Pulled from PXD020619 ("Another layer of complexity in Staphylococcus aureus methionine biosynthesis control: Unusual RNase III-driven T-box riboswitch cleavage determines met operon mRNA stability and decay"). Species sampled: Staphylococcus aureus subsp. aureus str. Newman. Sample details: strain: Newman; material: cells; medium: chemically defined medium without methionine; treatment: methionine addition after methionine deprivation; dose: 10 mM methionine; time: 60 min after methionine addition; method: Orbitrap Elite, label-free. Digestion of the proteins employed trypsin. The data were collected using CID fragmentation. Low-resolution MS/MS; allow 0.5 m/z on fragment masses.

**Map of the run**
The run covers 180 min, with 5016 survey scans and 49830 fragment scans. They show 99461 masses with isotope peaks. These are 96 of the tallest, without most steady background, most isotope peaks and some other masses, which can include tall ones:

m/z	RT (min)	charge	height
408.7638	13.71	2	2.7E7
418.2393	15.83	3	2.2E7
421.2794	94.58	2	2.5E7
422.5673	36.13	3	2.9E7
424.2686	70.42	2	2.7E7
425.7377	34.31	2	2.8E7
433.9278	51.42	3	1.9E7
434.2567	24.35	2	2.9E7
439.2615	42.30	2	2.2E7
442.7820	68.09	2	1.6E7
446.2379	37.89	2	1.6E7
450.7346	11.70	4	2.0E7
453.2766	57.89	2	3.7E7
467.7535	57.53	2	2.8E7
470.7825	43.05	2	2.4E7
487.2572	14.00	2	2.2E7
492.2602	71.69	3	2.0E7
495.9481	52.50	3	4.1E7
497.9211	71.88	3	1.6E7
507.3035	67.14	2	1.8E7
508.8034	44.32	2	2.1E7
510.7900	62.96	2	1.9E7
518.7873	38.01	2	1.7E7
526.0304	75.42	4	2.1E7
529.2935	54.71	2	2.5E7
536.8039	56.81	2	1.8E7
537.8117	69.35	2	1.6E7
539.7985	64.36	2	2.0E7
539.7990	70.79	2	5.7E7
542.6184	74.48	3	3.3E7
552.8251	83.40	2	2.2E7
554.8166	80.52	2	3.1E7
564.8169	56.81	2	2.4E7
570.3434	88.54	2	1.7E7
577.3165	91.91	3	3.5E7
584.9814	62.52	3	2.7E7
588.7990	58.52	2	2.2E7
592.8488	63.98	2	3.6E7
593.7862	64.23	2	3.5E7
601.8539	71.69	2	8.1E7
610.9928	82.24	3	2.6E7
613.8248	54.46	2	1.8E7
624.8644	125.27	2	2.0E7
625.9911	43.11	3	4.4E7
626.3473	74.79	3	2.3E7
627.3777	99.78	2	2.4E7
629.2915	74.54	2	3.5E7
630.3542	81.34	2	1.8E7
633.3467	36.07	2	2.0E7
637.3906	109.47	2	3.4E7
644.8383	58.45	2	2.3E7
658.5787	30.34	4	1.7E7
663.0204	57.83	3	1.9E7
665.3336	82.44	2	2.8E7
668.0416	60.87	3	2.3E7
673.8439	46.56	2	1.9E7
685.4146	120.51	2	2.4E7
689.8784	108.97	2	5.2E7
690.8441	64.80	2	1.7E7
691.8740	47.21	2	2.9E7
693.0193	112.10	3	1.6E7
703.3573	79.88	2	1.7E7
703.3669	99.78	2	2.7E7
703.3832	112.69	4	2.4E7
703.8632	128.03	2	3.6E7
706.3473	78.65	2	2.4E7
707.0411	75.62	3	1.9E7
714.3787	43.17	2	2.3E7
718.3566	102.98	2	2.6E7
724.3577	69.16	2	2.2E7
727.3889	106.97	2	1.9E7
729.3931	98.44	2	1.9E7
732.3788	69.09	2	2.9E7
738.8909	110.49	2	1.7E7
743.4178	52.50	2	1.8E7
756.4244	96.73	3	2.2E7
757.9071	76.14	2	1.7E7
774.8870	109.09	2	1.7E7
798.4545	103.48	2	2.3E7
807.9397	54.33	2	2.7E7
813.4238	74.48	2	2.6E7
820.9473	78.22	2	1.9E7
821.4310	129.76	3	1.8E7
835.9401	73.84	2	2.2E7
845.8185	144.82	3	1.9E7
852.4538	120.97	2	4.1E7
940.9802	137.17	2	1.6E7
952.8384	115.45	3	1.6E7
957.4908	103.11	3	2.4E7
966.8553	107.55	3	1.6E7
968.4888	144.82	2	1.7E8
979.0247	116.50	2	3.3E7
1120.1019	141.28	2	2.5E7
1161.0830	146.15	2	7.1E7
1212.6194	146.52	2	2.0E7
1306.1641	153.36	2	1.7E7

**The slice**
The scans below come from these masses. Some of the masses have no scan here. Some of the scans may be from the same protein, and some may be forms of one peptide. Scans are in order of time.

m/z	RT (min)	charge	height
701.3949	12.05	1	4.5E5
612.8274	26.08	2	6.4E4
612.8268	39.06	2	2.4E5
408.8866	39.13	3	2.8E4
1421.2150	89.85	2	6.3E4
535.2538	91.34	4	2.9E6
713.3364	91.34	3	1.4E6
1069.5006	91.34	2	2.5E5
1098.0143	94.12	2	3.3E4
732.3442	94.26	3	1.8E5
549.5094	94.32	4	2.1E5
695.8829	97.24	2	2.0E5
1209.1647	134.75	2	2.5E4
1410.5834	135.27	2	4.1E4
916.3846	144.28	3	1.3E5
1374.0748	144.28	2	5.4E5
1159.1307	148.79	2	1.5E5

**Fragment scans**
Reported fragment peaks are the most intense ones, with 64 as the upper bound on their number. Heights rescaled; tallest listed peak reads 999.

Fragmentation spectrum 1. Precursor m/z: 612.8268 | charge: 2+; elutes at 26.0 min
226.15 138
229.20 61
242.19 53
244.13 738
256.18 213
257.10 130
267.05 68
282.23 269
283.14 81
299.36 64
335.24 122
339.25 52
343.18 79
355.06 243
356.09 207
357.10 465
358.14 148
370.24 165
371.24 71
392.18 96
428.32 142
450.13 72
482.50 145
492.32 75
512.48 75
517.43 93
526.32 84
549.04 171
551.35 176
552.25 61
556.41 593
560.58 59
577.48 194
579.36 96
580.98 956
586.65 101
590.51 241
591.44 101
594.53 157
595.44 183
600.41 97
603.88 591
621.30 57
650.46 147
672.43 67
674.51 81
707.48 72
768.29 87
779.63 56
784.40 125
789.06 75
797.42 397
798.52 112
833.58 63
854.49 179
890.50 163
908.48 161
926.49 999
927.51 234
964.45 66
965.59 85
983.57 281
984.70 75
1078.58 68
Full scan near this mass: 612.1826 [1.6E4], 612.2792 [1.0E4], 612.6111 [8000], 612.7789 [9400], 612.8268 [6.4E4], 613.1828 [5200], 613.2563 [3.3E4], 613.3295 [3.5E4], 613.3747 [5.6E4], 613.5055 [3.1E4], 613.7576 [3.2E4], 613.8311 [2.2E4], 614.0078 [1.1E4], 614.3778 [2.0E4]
Identified fragments: y3 at 335.24 | y4 at 450.13 | y5 at 551.35 | y6 at 650.46 | y7 at 797.42 | y8 at 926.49 | y9 2+ at 556.41 | b2 at 299.36 | b3 at 428.32 | b5 at 674.51 | b7 at 890.50 | b9 at 1078.58 | y8-H2O at 908.48 | b2-NH3 at 282.23 | precursor-H2O 2+ at 603.88 | y5 13C at 552.25 | y7 13C at 798.52 | y8 13C at 927.51
Hits:
1. LK[+57.0215]EFVTDTSK [uncertain]
2. [+57.0215]-LKEFVTDTSK [outside chance]
These differ only in where the modification sits.
Source protein: Adenylosuccinate synthetase (purA, P65884), if the peptide is right

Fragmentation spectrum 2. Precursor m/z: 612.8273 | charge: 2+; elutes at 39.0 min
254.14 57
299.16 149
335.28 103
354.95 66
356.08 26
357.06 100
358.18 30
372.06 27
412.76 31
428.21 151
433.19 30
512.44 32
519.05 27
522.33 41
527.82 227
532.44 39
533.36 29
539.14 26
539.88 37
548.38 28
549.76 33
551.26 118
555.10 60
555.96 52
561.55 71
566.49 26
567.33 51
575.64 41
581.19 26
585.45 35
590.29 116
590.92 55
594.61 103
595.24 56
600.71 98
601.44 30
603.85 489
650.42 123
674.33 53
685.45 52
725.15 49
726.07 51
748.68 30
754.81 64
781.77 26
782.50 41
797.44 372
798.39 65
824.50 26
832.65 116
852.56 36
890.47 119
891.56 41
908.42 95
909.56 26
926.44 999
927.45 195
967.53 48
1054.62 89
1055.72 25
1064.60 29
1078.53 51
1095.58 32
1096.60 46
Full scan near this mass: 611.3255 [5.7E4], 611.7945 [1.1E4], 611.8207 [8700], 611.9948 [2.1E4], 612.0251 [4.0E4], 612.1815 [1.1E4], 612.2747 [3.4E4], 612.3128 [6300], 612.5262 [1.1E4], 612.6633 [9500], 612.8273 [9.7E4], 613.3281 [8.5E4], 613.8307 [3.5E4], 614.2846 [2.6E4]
Identified fragments: y3 at 335.28 | y5 at 551.26 | y6 at 650.42 | y7 at 797.44 | y8 at 926.44 | y9 at 1054.62 | y9 2+ at 527.82 | b2 at 299.16 | b3 at 428.21 | b5 at 674.33 | b7 at 890.47 | b9 at 1078.53 | y4-NH3 at 433.19 | y8-H2O at 908.42 | precursor-H2O 2+ at 603.85 | y7 13C at 798.39 | b7 13C at 891.56 | y8-H2O 13C at 909.56 | y8 13C at 927.45 | y9 13C at 1055.72
Hits:
1. [+57.0215]-LKEFVTDTSK [probable]
Source protein: Adenylosuccinate synthetase (purA, P65884)

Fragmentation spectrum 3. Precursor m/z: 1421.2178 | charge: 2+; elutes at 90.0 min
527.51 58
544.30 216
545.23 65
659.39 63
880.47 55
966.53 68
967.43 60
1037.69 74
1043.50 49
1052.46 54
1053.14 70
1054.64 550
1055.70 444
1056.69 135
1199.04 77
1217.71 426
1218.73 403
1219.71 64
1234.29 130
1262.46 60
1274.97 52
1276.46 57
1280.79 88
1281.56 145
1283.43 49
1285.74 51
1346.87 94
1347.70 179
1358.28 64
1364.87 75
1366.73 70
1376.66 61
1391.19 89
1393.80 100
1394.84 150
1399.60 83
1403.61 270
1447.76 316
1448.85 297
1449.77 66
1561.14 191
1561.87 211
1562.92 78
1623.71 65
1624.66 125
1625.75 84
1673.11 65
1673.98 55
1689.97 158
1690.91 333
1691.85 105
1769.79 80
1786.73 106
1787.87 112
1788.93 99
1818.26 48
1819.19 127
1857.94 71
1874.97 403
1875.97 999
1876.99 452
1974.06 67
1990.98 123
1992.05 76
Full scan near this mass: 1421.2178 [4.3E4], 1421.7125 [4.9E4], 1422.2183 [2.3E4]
Identified fragments: y4 at 544.30 | y5 at 659.39 | y11 at 1347.70 | y13 at 1561.87 | y14 at 1690.91 | y15 at 1819.19 | y16 at 1875.97 | y17 at 1990.98 | y21 2+ at 1234.29 | y23 2+ at 1364.87 | b8 at 966.53 | b11 at 1280.79 | b12 at 1393.80 | b14 at 1623.71 | b15 at 1786.73 | y4-NH3 at 527.51 | y9-H2O at 1037.69 | y16-H2O at 1857.94 | y17-NH3 at 1974.06 | b11-H2O at 1262.46 | b12-NH3 at 1376.66 | b15-NH3 at 1769.79 | y4 13C at 545.23 | y13 13C at 1562.92 | y14 13C at 1691.85 | b15 13C at 1787.87 | y16 13C at 1876.99 | y17 13C at 1992.05
Hits:
1. IC[+57.0215]TAYELDGKEITEYPAN[+0.9840]LDQLKR [favoured]
2. IC[+57.0215]TAYELDGKEITEYPANLDQ[+0.9840]LKR [outside chance]
Source protein: Adenylosuccinate synthetase (purA, P65884)

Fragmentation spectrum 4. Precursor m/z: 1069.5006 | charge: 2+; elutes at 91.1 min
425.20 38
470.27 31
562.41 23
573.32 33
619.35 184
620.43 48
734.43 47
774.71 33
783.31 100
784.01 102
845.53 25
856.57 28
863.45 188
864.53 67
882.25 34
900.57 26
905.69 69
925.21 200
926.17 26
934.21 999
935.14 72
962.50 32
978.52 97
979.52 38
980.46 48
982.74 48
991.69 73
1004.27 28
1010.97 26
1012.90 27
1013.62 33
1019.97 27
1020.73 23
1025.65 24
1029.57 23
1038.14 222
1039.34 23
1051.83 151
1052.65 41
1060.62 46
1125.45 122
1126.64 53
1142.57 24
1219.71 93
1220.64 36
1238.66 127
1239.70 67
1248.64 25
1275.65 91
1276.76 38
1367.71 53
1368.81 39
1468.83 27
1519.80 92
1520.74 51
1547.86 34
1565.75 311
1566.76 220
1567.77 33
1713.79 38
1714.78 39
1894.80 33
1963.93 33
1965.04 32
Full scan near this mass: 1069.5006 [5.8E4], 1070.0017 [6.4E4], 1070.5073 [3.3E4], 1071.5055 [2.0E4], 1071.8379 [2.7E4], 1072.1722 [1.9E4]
Identified fragments: y3 at 425.20 | y4 at 562.41 | y5 at 619.35 | y6 at 734.43 | y7 at 863.45 | y8 at 978.52 | y9 at 1125.45 | y10 at 1238.66 | y11 at 1367.71 | y12 at 1468.83 | y13 at 1565.75 | y13 2+ at 783.31 | y15 2+ at 905.69 | y16 2+ at 934.21 | y17 2+ at 991.69 | y18 2+ at 1019.97 | b6 at 573.32 | b9 at 900.57 | b10 at 1013.62 | b12 at 1275.65 | b14 at 1519.80 | b16 at 1713.79 | y7-H2O at 845.53 | y13-H2O at 1547.86 | y16-H2O 2+ at 925.21 | b11-H2O at 1142.57 | precursor-H2O 2+ at 1060.62 | y5 13C at 620.43 | y7 13C at 864.53 | y8 13C at 979.52 | y9 13C at 1126.64 | y10 13C at 1239.70 | b12 13C at 1276.76 | y11 13C at 1368.81 | b14 13C at 1520.74 | y13 13C at 1566.76 | b16 13C at 1714.78
Hits:
1. VGDGPFPTELFDEDGHHIR [secure]
Source protein: Adenylosuccinate synthetase (purA, P65884)

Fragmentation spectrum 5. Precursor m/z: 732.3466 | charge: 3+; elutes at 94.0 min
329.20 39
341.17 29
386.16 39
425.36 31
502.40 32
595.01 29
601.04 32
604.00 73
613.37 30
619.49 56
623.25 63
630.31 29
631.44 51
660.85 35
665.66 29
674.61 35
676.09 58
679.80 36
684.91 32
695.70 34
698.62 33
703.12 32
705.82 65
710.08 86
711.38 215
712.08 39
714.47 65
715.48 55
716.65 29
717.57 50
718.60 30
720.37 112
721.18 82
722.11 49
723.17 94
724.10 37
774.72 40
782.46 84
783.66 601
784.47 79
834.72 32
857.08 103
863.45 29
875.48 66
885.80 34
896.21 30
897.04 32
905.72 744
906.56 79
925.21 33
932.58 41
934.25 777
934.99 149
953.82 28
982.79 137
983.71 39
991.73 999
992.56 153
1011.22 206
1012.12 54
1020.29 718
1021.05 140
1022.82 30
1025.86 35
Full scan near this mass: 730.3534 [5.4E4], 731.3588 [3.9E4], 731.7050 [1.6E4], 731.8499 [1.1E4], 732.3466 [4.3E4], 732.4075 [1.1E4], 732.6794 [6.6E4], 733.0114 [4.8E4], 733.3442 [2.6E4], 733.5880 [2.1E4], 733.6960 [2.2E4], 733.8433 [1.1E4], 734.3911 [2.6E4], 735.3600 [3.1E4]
Against scan 4, the neutral mass is about 57.03 Da heavier. The peaks in common include that scan's y3, y5, y7, y13 2+, y15 2+, y16 2+, y17 2+ and y18 2+. Moved by the same mass: scan 4's b6 to 630.31.
Identified fragments: y3 at 425.36 | y5 at 619.49 | y7 at 863.45 | y13 2+ at 783.66 | y14 2+ at 857.08 | y15 2+ at 905.72 | y16 2+ at 934.25 | y17 2+ at 991.73 | y18 2+ at 1020.29 | b3 at 329.20 | b4 at 386.16 | b6 at 630.31 | y17-H2O 2+ or y17-NH3 2+ at 982.79 | b18 2+ or y18-H2O 2+ at 1011.22
Hits:
1. [+57.0215]-VGDGPFPTELFDEDGHHIR [favoured]
Source protein: Adenylosuccinate synthetase (purA, P65884), if the peptide is right

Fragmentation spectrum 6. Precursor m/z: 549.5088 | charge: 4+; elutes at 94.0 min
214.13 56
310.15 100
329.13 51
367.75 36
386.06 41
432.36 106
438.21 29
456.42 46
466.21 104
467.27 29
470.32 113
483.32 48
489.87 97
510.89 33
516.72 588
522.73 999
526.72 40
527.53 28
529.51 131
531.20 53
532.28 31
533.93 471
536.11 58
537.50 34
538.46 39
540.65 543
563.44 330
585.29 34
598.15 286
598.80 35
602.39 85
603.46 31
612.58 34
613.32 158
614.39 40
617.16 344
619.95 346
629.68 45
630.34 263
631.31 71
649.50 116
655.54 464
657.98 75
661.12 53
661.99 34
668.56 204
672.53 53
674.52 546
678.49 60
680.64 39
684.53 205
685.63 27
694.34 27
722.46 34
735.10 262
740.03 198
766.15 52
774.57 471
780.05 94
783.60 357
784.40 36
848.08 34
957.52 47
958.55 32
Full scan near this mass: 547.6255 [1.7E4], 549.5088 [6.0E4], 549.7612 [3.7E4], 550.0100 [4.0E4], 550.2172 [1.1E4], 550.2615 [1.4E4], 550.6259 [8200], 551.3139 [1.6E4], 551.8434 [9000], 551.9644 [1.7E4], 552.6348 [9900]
Relative to scan 4, the neutral mass is about 57.02 Da heavier. Recurring here: scan 4's y13 2+. Moved by the same mass: that scan's b6 to 630.34, b9 to 957.52.
Identified fragments: y5 2+ at 310.15 | y7 2+ at 432.36 | y8 2+ at 489.87 | y9 2+ at 563.44 | y10 2+ at 619.95 | y11 2+ at 684.53 | y12 2+ at 735.10 | y13 2+ at 783.60 | y13 3+ at 522.73 | b2 at 214.13 | b3 at 329.13 | b4 at 386.06 | b5 at 483.32 | b6 at 630.34 | b9 at 957.52 | b18 3+ at 674.52 | b9-H2O 2+ at 470.32 | b14-H2O 2+ at 780.05 | y5-NH3 or a6 at 602.39 | b6 13C at 631.31 | b9 13C at 958.55
Hits:
1. [+57.0215]-VGDGPFPTELFDEDGHHIR [probable]
Source protein: Adenylosuccinate synthetase (purA, P65884)

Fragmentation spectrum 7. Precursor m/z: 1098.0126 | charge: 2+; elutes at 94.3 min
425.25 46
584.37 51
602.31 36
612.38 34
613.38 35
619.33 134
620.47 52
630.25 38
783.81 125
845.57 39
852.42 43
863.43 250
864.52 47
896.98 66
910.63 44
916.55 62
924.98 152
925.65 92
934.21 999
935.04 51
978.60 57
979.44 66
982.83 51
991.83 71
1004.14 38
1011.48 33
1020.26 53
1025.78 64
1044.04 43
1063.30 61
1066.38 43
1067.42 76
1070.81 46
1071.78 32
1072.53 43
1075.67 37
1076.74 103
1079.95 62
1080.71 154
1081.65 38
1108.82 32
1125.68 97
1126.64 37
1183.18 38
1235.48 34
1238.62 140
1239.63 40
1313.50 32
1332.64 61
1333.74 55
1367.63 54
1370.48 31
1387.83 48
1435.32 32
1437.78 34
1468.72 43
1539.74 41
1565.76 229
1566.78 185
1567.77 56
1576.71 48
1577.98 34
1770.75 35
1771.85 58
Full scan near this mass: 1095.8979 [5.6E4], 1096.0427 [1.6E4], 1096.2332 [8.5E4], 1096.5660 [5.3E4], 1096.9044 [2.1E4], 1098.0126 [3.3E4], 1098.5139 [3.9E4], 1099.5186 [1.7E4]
Relative to scan 4, the neutral mass is about 57.02 Da heavier. Shared peaks include that scan's y7, y8, y9, y10, y11, y12, y13 and y16 2+. Moved by the same mass: that scan's b6 to 630.25, b12 to 1332.64, b14 to 1576.71, b16 to 1770.75.
Identified fragments: y3 at 425.25 | y5 at 619.33 | y7 at 863.43 | y8 at 978.60 | y9 at 1125.68 | y10 at 1238.62 | y11 at 1367.63 | y12 at 1468.72 | y13 at 1565.76 | y13 2+ at 783.81 | y16 2+ at 934.21 | b6 at 630.25 | b12 at 1332.64 | b14 at 1576.71 | b16 at 1770.75 | y16-H2O 2+ at 924.98 | b6-H2O at 612.38 | y5 13C at 620.47 | y7 13C at 864.52 | y9 13C at 1126.64 | y10 13C at 1239.63 | b12 13C at 1333.74 | y13 13C at 1566.78
Hits:
1. [+57.0215]-VGDGPFPTELFDEDGHHIR [favoured]
2. VGD[+57.0215]GPFPTELFDEDGHHIR [outside chance]
These differ only in where the modification sits.
Source protein: Adenylosuccinate synthetase (purA, P65884), if the peptide is right

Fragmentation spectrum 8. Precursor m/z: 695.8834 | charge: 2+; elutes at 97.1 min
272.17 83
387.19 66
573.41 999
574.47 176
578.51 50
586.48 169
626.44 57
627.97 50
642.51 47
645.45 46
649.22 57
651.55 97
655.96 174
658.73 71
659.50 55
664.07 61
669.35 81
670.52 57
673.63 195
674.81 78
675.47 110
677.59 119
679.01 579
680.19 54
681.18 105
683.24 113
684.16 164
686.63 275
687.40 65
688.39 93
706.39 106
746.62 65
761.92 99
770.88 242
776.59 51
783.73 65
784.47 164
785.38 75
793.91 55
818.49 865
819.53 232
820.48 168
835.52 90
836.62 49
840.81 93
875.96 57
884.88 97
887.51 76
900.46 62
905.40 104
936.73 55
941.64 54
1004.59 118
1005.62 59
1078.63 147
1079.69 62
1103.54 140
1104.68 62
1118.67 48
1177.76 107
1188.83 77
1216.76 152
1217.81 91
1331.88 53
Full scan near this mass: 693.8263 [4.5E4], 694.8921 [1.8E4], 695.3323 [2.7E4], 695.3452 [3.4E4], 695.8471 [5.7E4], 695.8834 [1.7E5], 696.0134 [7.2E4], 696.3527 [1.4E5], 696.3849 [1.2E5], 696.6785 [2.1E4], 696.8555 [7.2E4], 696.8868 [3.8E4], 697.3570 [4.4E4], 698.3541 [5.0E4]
Identified fragments: y3 at 387.19 | y5 at 573.41 | y6 at 688.39 | y7 at 835.52 | y9 at 1078.63 | y10 at 1177.76 | b6 at 818.49 | b7 at 905.40 | b8 at 1004.59 | b9 at 1103.54 | b10 at 1216.76 | b7-H2O at 887.51 | a5 at 675.47 | y5 13C at 574.47 | b6 13C at 819.53 | y7 13C at 836.62 | b8 13C at 1005.62 | y9 13C at 1079.69 | b9 13C at 1104.68 | b10 13C at 1217.81
Hits:
1. [+57.0215]-RVGWFDSVVLR [favoured]
Source protein: Adenylosuccinate synthetase (purA, P65884), if the peptide is right

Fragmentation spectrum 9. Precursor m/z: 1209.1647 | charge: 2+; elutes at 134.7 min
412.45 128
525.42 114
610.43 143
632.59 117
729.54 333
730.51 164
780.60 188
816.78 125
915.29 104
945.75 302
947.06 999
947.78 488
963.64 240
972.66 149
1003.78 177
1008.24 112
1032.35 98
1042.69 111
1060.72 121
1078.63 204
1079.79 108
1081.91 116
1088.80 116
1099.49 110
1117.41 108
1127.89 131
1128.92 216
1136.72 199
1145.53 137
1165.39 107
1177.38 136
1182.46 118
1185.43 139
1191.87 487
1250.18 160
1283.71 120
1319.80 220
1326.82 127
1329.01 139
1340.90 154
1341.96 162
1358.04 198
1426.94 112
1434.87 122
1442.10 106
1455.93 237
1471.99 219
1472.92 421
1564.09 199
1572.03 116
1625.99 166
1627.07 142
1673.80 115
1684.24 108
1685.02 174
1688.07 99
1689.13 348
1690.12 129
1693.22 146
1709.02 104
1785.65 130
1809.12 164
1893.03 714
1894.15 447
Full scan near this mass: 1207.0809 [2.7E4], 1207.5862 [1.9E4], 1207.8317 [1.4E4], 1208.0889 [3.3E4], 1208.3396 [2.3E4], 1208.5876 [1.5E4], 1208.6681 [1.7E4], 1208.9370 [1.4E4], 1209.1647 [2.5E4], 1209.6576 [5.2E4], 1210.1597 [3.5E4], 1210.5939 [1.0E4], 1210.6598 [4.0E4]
Identified fragments: y6 at 632.59 | y9 at 945.75 | y10 at 1060.72 | y16 at 1689.13 | y21 2+ at 1081.91 | b7 at 729.54 | b10 at 1042.69 | b14 at 1472.92 | b15 at 1572.03 | b16 at 1685.02 | b13-NH3 at 1340.90 | b14-NH3 at 1455.93 | b7 13C at 730.51 | b13-NH3 13C at 1341.96 | y16 13C at 1690.12
Hits:
1. RVSGITDLSIN[+0.9840]SIDVLTGLDTVK [uncertain]
Source protein: Adenylosuccinate synthetase (purA, P65884), if the peptide is right

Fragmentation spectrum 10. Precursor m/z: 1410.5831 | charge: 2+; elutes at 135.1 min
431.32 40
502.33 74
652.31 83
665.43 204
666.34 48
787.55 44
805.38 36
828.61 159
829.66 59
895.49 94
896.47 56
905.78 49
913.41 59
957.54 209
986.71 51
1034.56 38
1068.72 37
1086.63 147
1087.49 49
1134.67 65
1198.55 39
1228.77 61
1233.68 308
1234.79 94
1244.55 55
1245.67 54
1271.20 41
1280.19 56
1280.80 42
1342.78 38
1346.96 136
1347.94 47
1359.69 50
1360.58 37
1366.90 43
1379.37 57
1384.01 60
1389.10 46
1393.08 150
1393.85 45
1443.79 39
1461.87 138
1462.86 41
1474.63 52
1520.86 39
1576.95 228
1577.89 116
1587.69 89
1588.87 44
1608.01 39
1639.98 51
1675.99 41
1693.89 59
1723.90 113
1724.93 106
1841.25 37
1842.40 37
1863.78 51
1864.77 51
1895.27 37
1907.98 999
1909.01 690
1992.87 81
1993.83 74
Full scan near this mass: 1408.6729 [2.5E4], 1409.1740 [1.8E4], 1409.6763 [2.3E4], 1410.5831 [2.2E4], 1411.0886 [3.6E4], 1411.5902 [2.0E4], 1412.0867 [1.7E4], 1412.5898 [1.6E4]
Identified fragments: y4 at 431.32 | y5 at 502.33 | y6 at 665.43 | y7 at 828.61 | y8 at 957.54 | y9 at 1086.63 | y10 at 1233.68 | y12 at 1461.87 | y13 at 1576.95 | y14 at 1723.90 | y16 at 1907.98 | y17 2+ at 1034.56 | y21 2+ at 1280.19 | b5 at 652.31 | b7 at 913.41 | b10 at 1244.55 | b11 at 1359.69 | b12 at 1474.63 | b13 at 1587.69 | b15 at 1863.78 | b16 at 1992.87 | y9-H2O at 1068.72 | y12-H2O at 1443.79 | y21-H2O 2+ at 1271.20 | b7-H2O at 895.49 | y6 13C at 666.34 | y7 13C at 829.66 | y9 13C at 1087.49 | y10 13C at 1234.79 | b10 13C at 1245.67 | b11 13C at 1360.58 | y12 13C at 1462.86 | y13 13C at 1577.89 | b13 13C at 1588.87 | y14 13C at 1724.93 | b15 13C at 1864.77 | y16 13C at 1909.01 | b16 13C at 1993.83
Hits:
1. [+57.0215]-GM[+15.9949]FNETC[+57.0215]PSFDDIFEEYYAAGQR [favoured]
Source protein: Adenylosuccinate synthetase (purA, P65884), if the peptide is right

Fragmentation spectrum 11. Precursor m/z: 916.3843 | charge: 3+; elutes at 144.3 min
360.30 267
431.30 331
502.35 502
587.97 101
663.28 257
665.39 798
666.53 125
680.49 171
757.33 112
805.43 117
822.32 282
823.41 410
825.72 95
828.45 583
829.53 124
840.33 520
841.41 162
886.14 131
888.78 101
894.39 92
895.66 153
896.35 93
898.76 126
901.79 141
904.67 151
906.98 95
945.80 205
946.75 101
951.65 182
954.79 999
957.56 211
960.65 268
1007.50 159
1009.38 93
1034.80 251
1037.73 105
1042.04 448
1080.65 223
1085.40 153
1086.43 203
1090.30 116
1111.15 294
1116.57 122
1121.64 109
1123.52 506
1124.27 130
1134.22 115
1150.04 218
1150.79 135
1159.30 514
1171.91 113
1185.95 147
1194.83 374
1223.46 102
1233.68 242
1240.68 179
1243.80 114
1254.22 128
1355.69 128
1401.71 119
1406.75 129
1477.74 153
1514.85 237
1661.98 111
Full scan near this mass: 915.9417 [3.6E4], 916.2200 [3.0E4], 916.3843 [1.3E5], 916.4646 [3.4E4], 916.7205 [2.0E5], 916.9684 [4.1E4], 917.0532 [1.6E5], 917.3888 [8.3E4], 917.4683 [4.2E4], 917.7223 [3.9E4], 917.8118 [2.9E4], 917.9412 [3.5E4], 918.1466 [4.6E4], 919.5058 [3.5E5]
Identified fragments: y3 at 360.30 | y4 at 431.30 | y5 at 502.35 | y6 at 665.39 | y7 at 828.45 | y8 at 957.56 | y9 at 1086.43 | y10 at 1233.68 | y16 2+ at 954.79 | y17 2+ at 1034.80 | y18 2+ at 1085.40 | b7 at 840.33 | b12 at 1401.71 | b16 2+ at 960.65 | b17 2+ at 1042.04 | b18 2+ at 1123.52 | b19 2+ at 1159.30 | b20 2+ at 1194.83 | b6-NH3 at 663.28 | b9-NH3 at 1007.50 | b16-H2O 2+ at 951.65 | b7-H2O or b14-H2O 2+ at 822.32 | y6 13C at 666.53 | y7 13C at 829.53 | b7 13C at 841.41
Hits:
1. GMFNETC[+57.0215]PSFDDIFEEYYAAGQR [secure]
Source protein: Adenylosuccinate synthetase (purA, P65884)

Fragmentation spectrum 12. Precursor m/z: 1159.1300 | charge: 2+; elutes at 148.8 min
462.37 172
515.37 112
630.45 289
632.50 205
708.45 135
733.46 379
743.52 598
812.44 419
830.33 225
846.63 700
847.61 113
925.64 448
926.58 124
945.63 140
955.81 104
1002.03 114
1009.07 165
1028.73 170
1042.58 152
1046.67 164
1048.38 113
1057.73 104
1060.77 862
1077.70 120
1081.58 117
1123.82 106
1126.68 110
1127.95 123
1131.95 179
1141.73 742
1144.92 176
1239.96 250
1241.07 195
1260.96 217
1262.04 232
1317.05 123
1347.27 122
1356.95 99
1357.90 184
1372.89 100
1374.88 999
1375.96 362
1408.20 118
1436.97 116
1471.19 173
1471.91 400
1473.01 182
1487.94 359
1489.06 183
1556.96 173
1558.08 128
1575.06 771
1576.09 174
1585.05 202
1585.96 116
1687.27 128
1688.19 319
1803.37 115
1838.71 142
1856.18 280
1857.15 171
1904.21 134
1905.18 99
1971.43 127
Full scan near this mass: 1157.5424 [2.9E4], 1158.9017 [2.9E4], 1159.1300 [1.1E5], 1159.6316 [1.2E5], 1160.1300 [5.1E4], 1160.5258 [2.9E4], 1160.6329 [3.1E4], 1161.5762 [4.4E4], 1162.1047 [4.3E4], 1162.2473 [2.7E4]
Identified fragments: y4 at 462.37 | y6 at 632.50 | y7 at 733.46 | y8 at 846.63 | y9 at 945.63 | y10 at 1060.77 | y12 at 1260.96 | y13 at 1374.88 | y14 at 1487.94 | y15 at 1575.06 | y16 at 1688.19 | y18 at 1904.21 | b5 at 515.37 | b6 at 630.45 | b7 at 743.52 | b10 at 1057.73 | b13 at 1372.89 | b14 at 1471.91 | b15 at 1585.05 | b18 at 1856.18 | y13-H2O at 1356.95 | y13-NH3 at 1357.90 | y20-H2O 2+ at 1028.73 | b8-H2O at 812.44 | b9-H2O at 925.64 | b11-H2O at 1126.68 | y15-H2O or a15 at 1556.96 | y8 13C at 847.61 | b9-H2O 13C at 926.58 | y13 13C at 1375.96 | b14 13C at 1473.01 | y14 13C at 1489.06 | y15 13C at 1576.09 | b15 13C at 1585.96 | b18 13C at 1857.15 | y18 13C at 1905.18
Hits:
1. [+57.0215]-VSGITDLSINSIDVLTGLDTVK [probable]
Source protein: Adenylosuccinate synthetase (purA, P65884)

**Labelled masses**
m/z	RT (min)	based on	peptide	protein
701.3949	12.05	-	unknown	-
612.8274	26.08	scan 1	LK[+57.0215]EFVTDTSK (uncertain)	purA, if the peptide is right
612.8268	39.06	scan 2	[+57.0215]-LKEFVTDTSK	purA
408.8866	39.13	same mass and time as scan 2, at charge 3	[+57.0215]-LKEFVTDTSK	purA
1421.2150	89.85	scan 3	IC[+57.0215]TAYELDGKEITEYPAN[+0.9840]LDQLKR (uncertain)	purA
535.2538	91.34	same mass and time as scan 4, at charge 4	VGDGPFPTELFDEDGHHIR	purA
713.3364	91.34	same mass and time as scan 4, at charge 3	VGDGPFPTELFDEDGHHIR	purA
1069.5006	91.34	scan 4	VGDGPFPTELFDEDGHHIR	purA
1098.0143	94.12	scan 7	[+57.0215]-VGDGPFPTELFDEDGHHIR (uncertain)	purA, if the peptide is right
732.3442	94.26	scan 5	[+57.0215]-VGDGPFPTELFDEDGHHIR (uncertain)	purA, if the peptide is right
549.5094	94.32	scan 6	[+57.0215]-VGDGPFPTELFDEDGHHIR	purA
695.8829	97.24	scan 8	[+57.0215]-RVGWFDSVVLR (uncertain)	purA, if the peptide is right
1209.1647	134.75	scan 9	RVSGITDLSIN[+0.9840]SIDVLTGLDTVK (only a guess)	purA, if the peptide is right
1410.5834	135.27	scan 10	[+57.0215]-GM[+15.9949]FNETC[+57.0215]PSFDDIFEEYYAAGQR (uncertain)	purA, if the peptide is right
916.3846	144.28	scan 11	GMFNETC[+57.0215]PSFDDIFEEYYAAGQR	purA
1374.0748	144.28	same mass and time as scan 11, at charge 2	GMFNETC[+57.0215]PSFDDIFEEYYAAGQR	purA
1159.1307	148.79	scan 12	[+57.0215]-VSGITDLSINSIDVLTGLDTVK	purA

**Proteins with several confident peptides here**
- Scans 2, 3, 4, 6, 11 and 12: 5 peptides of Adenylosuccinate synthetase (purA, P65884). These scans cover residues 173-205, 272-290 and 320-365 of its 427 residues. Scans 1, 5, 7, 8, 9 and 10 may belong here too.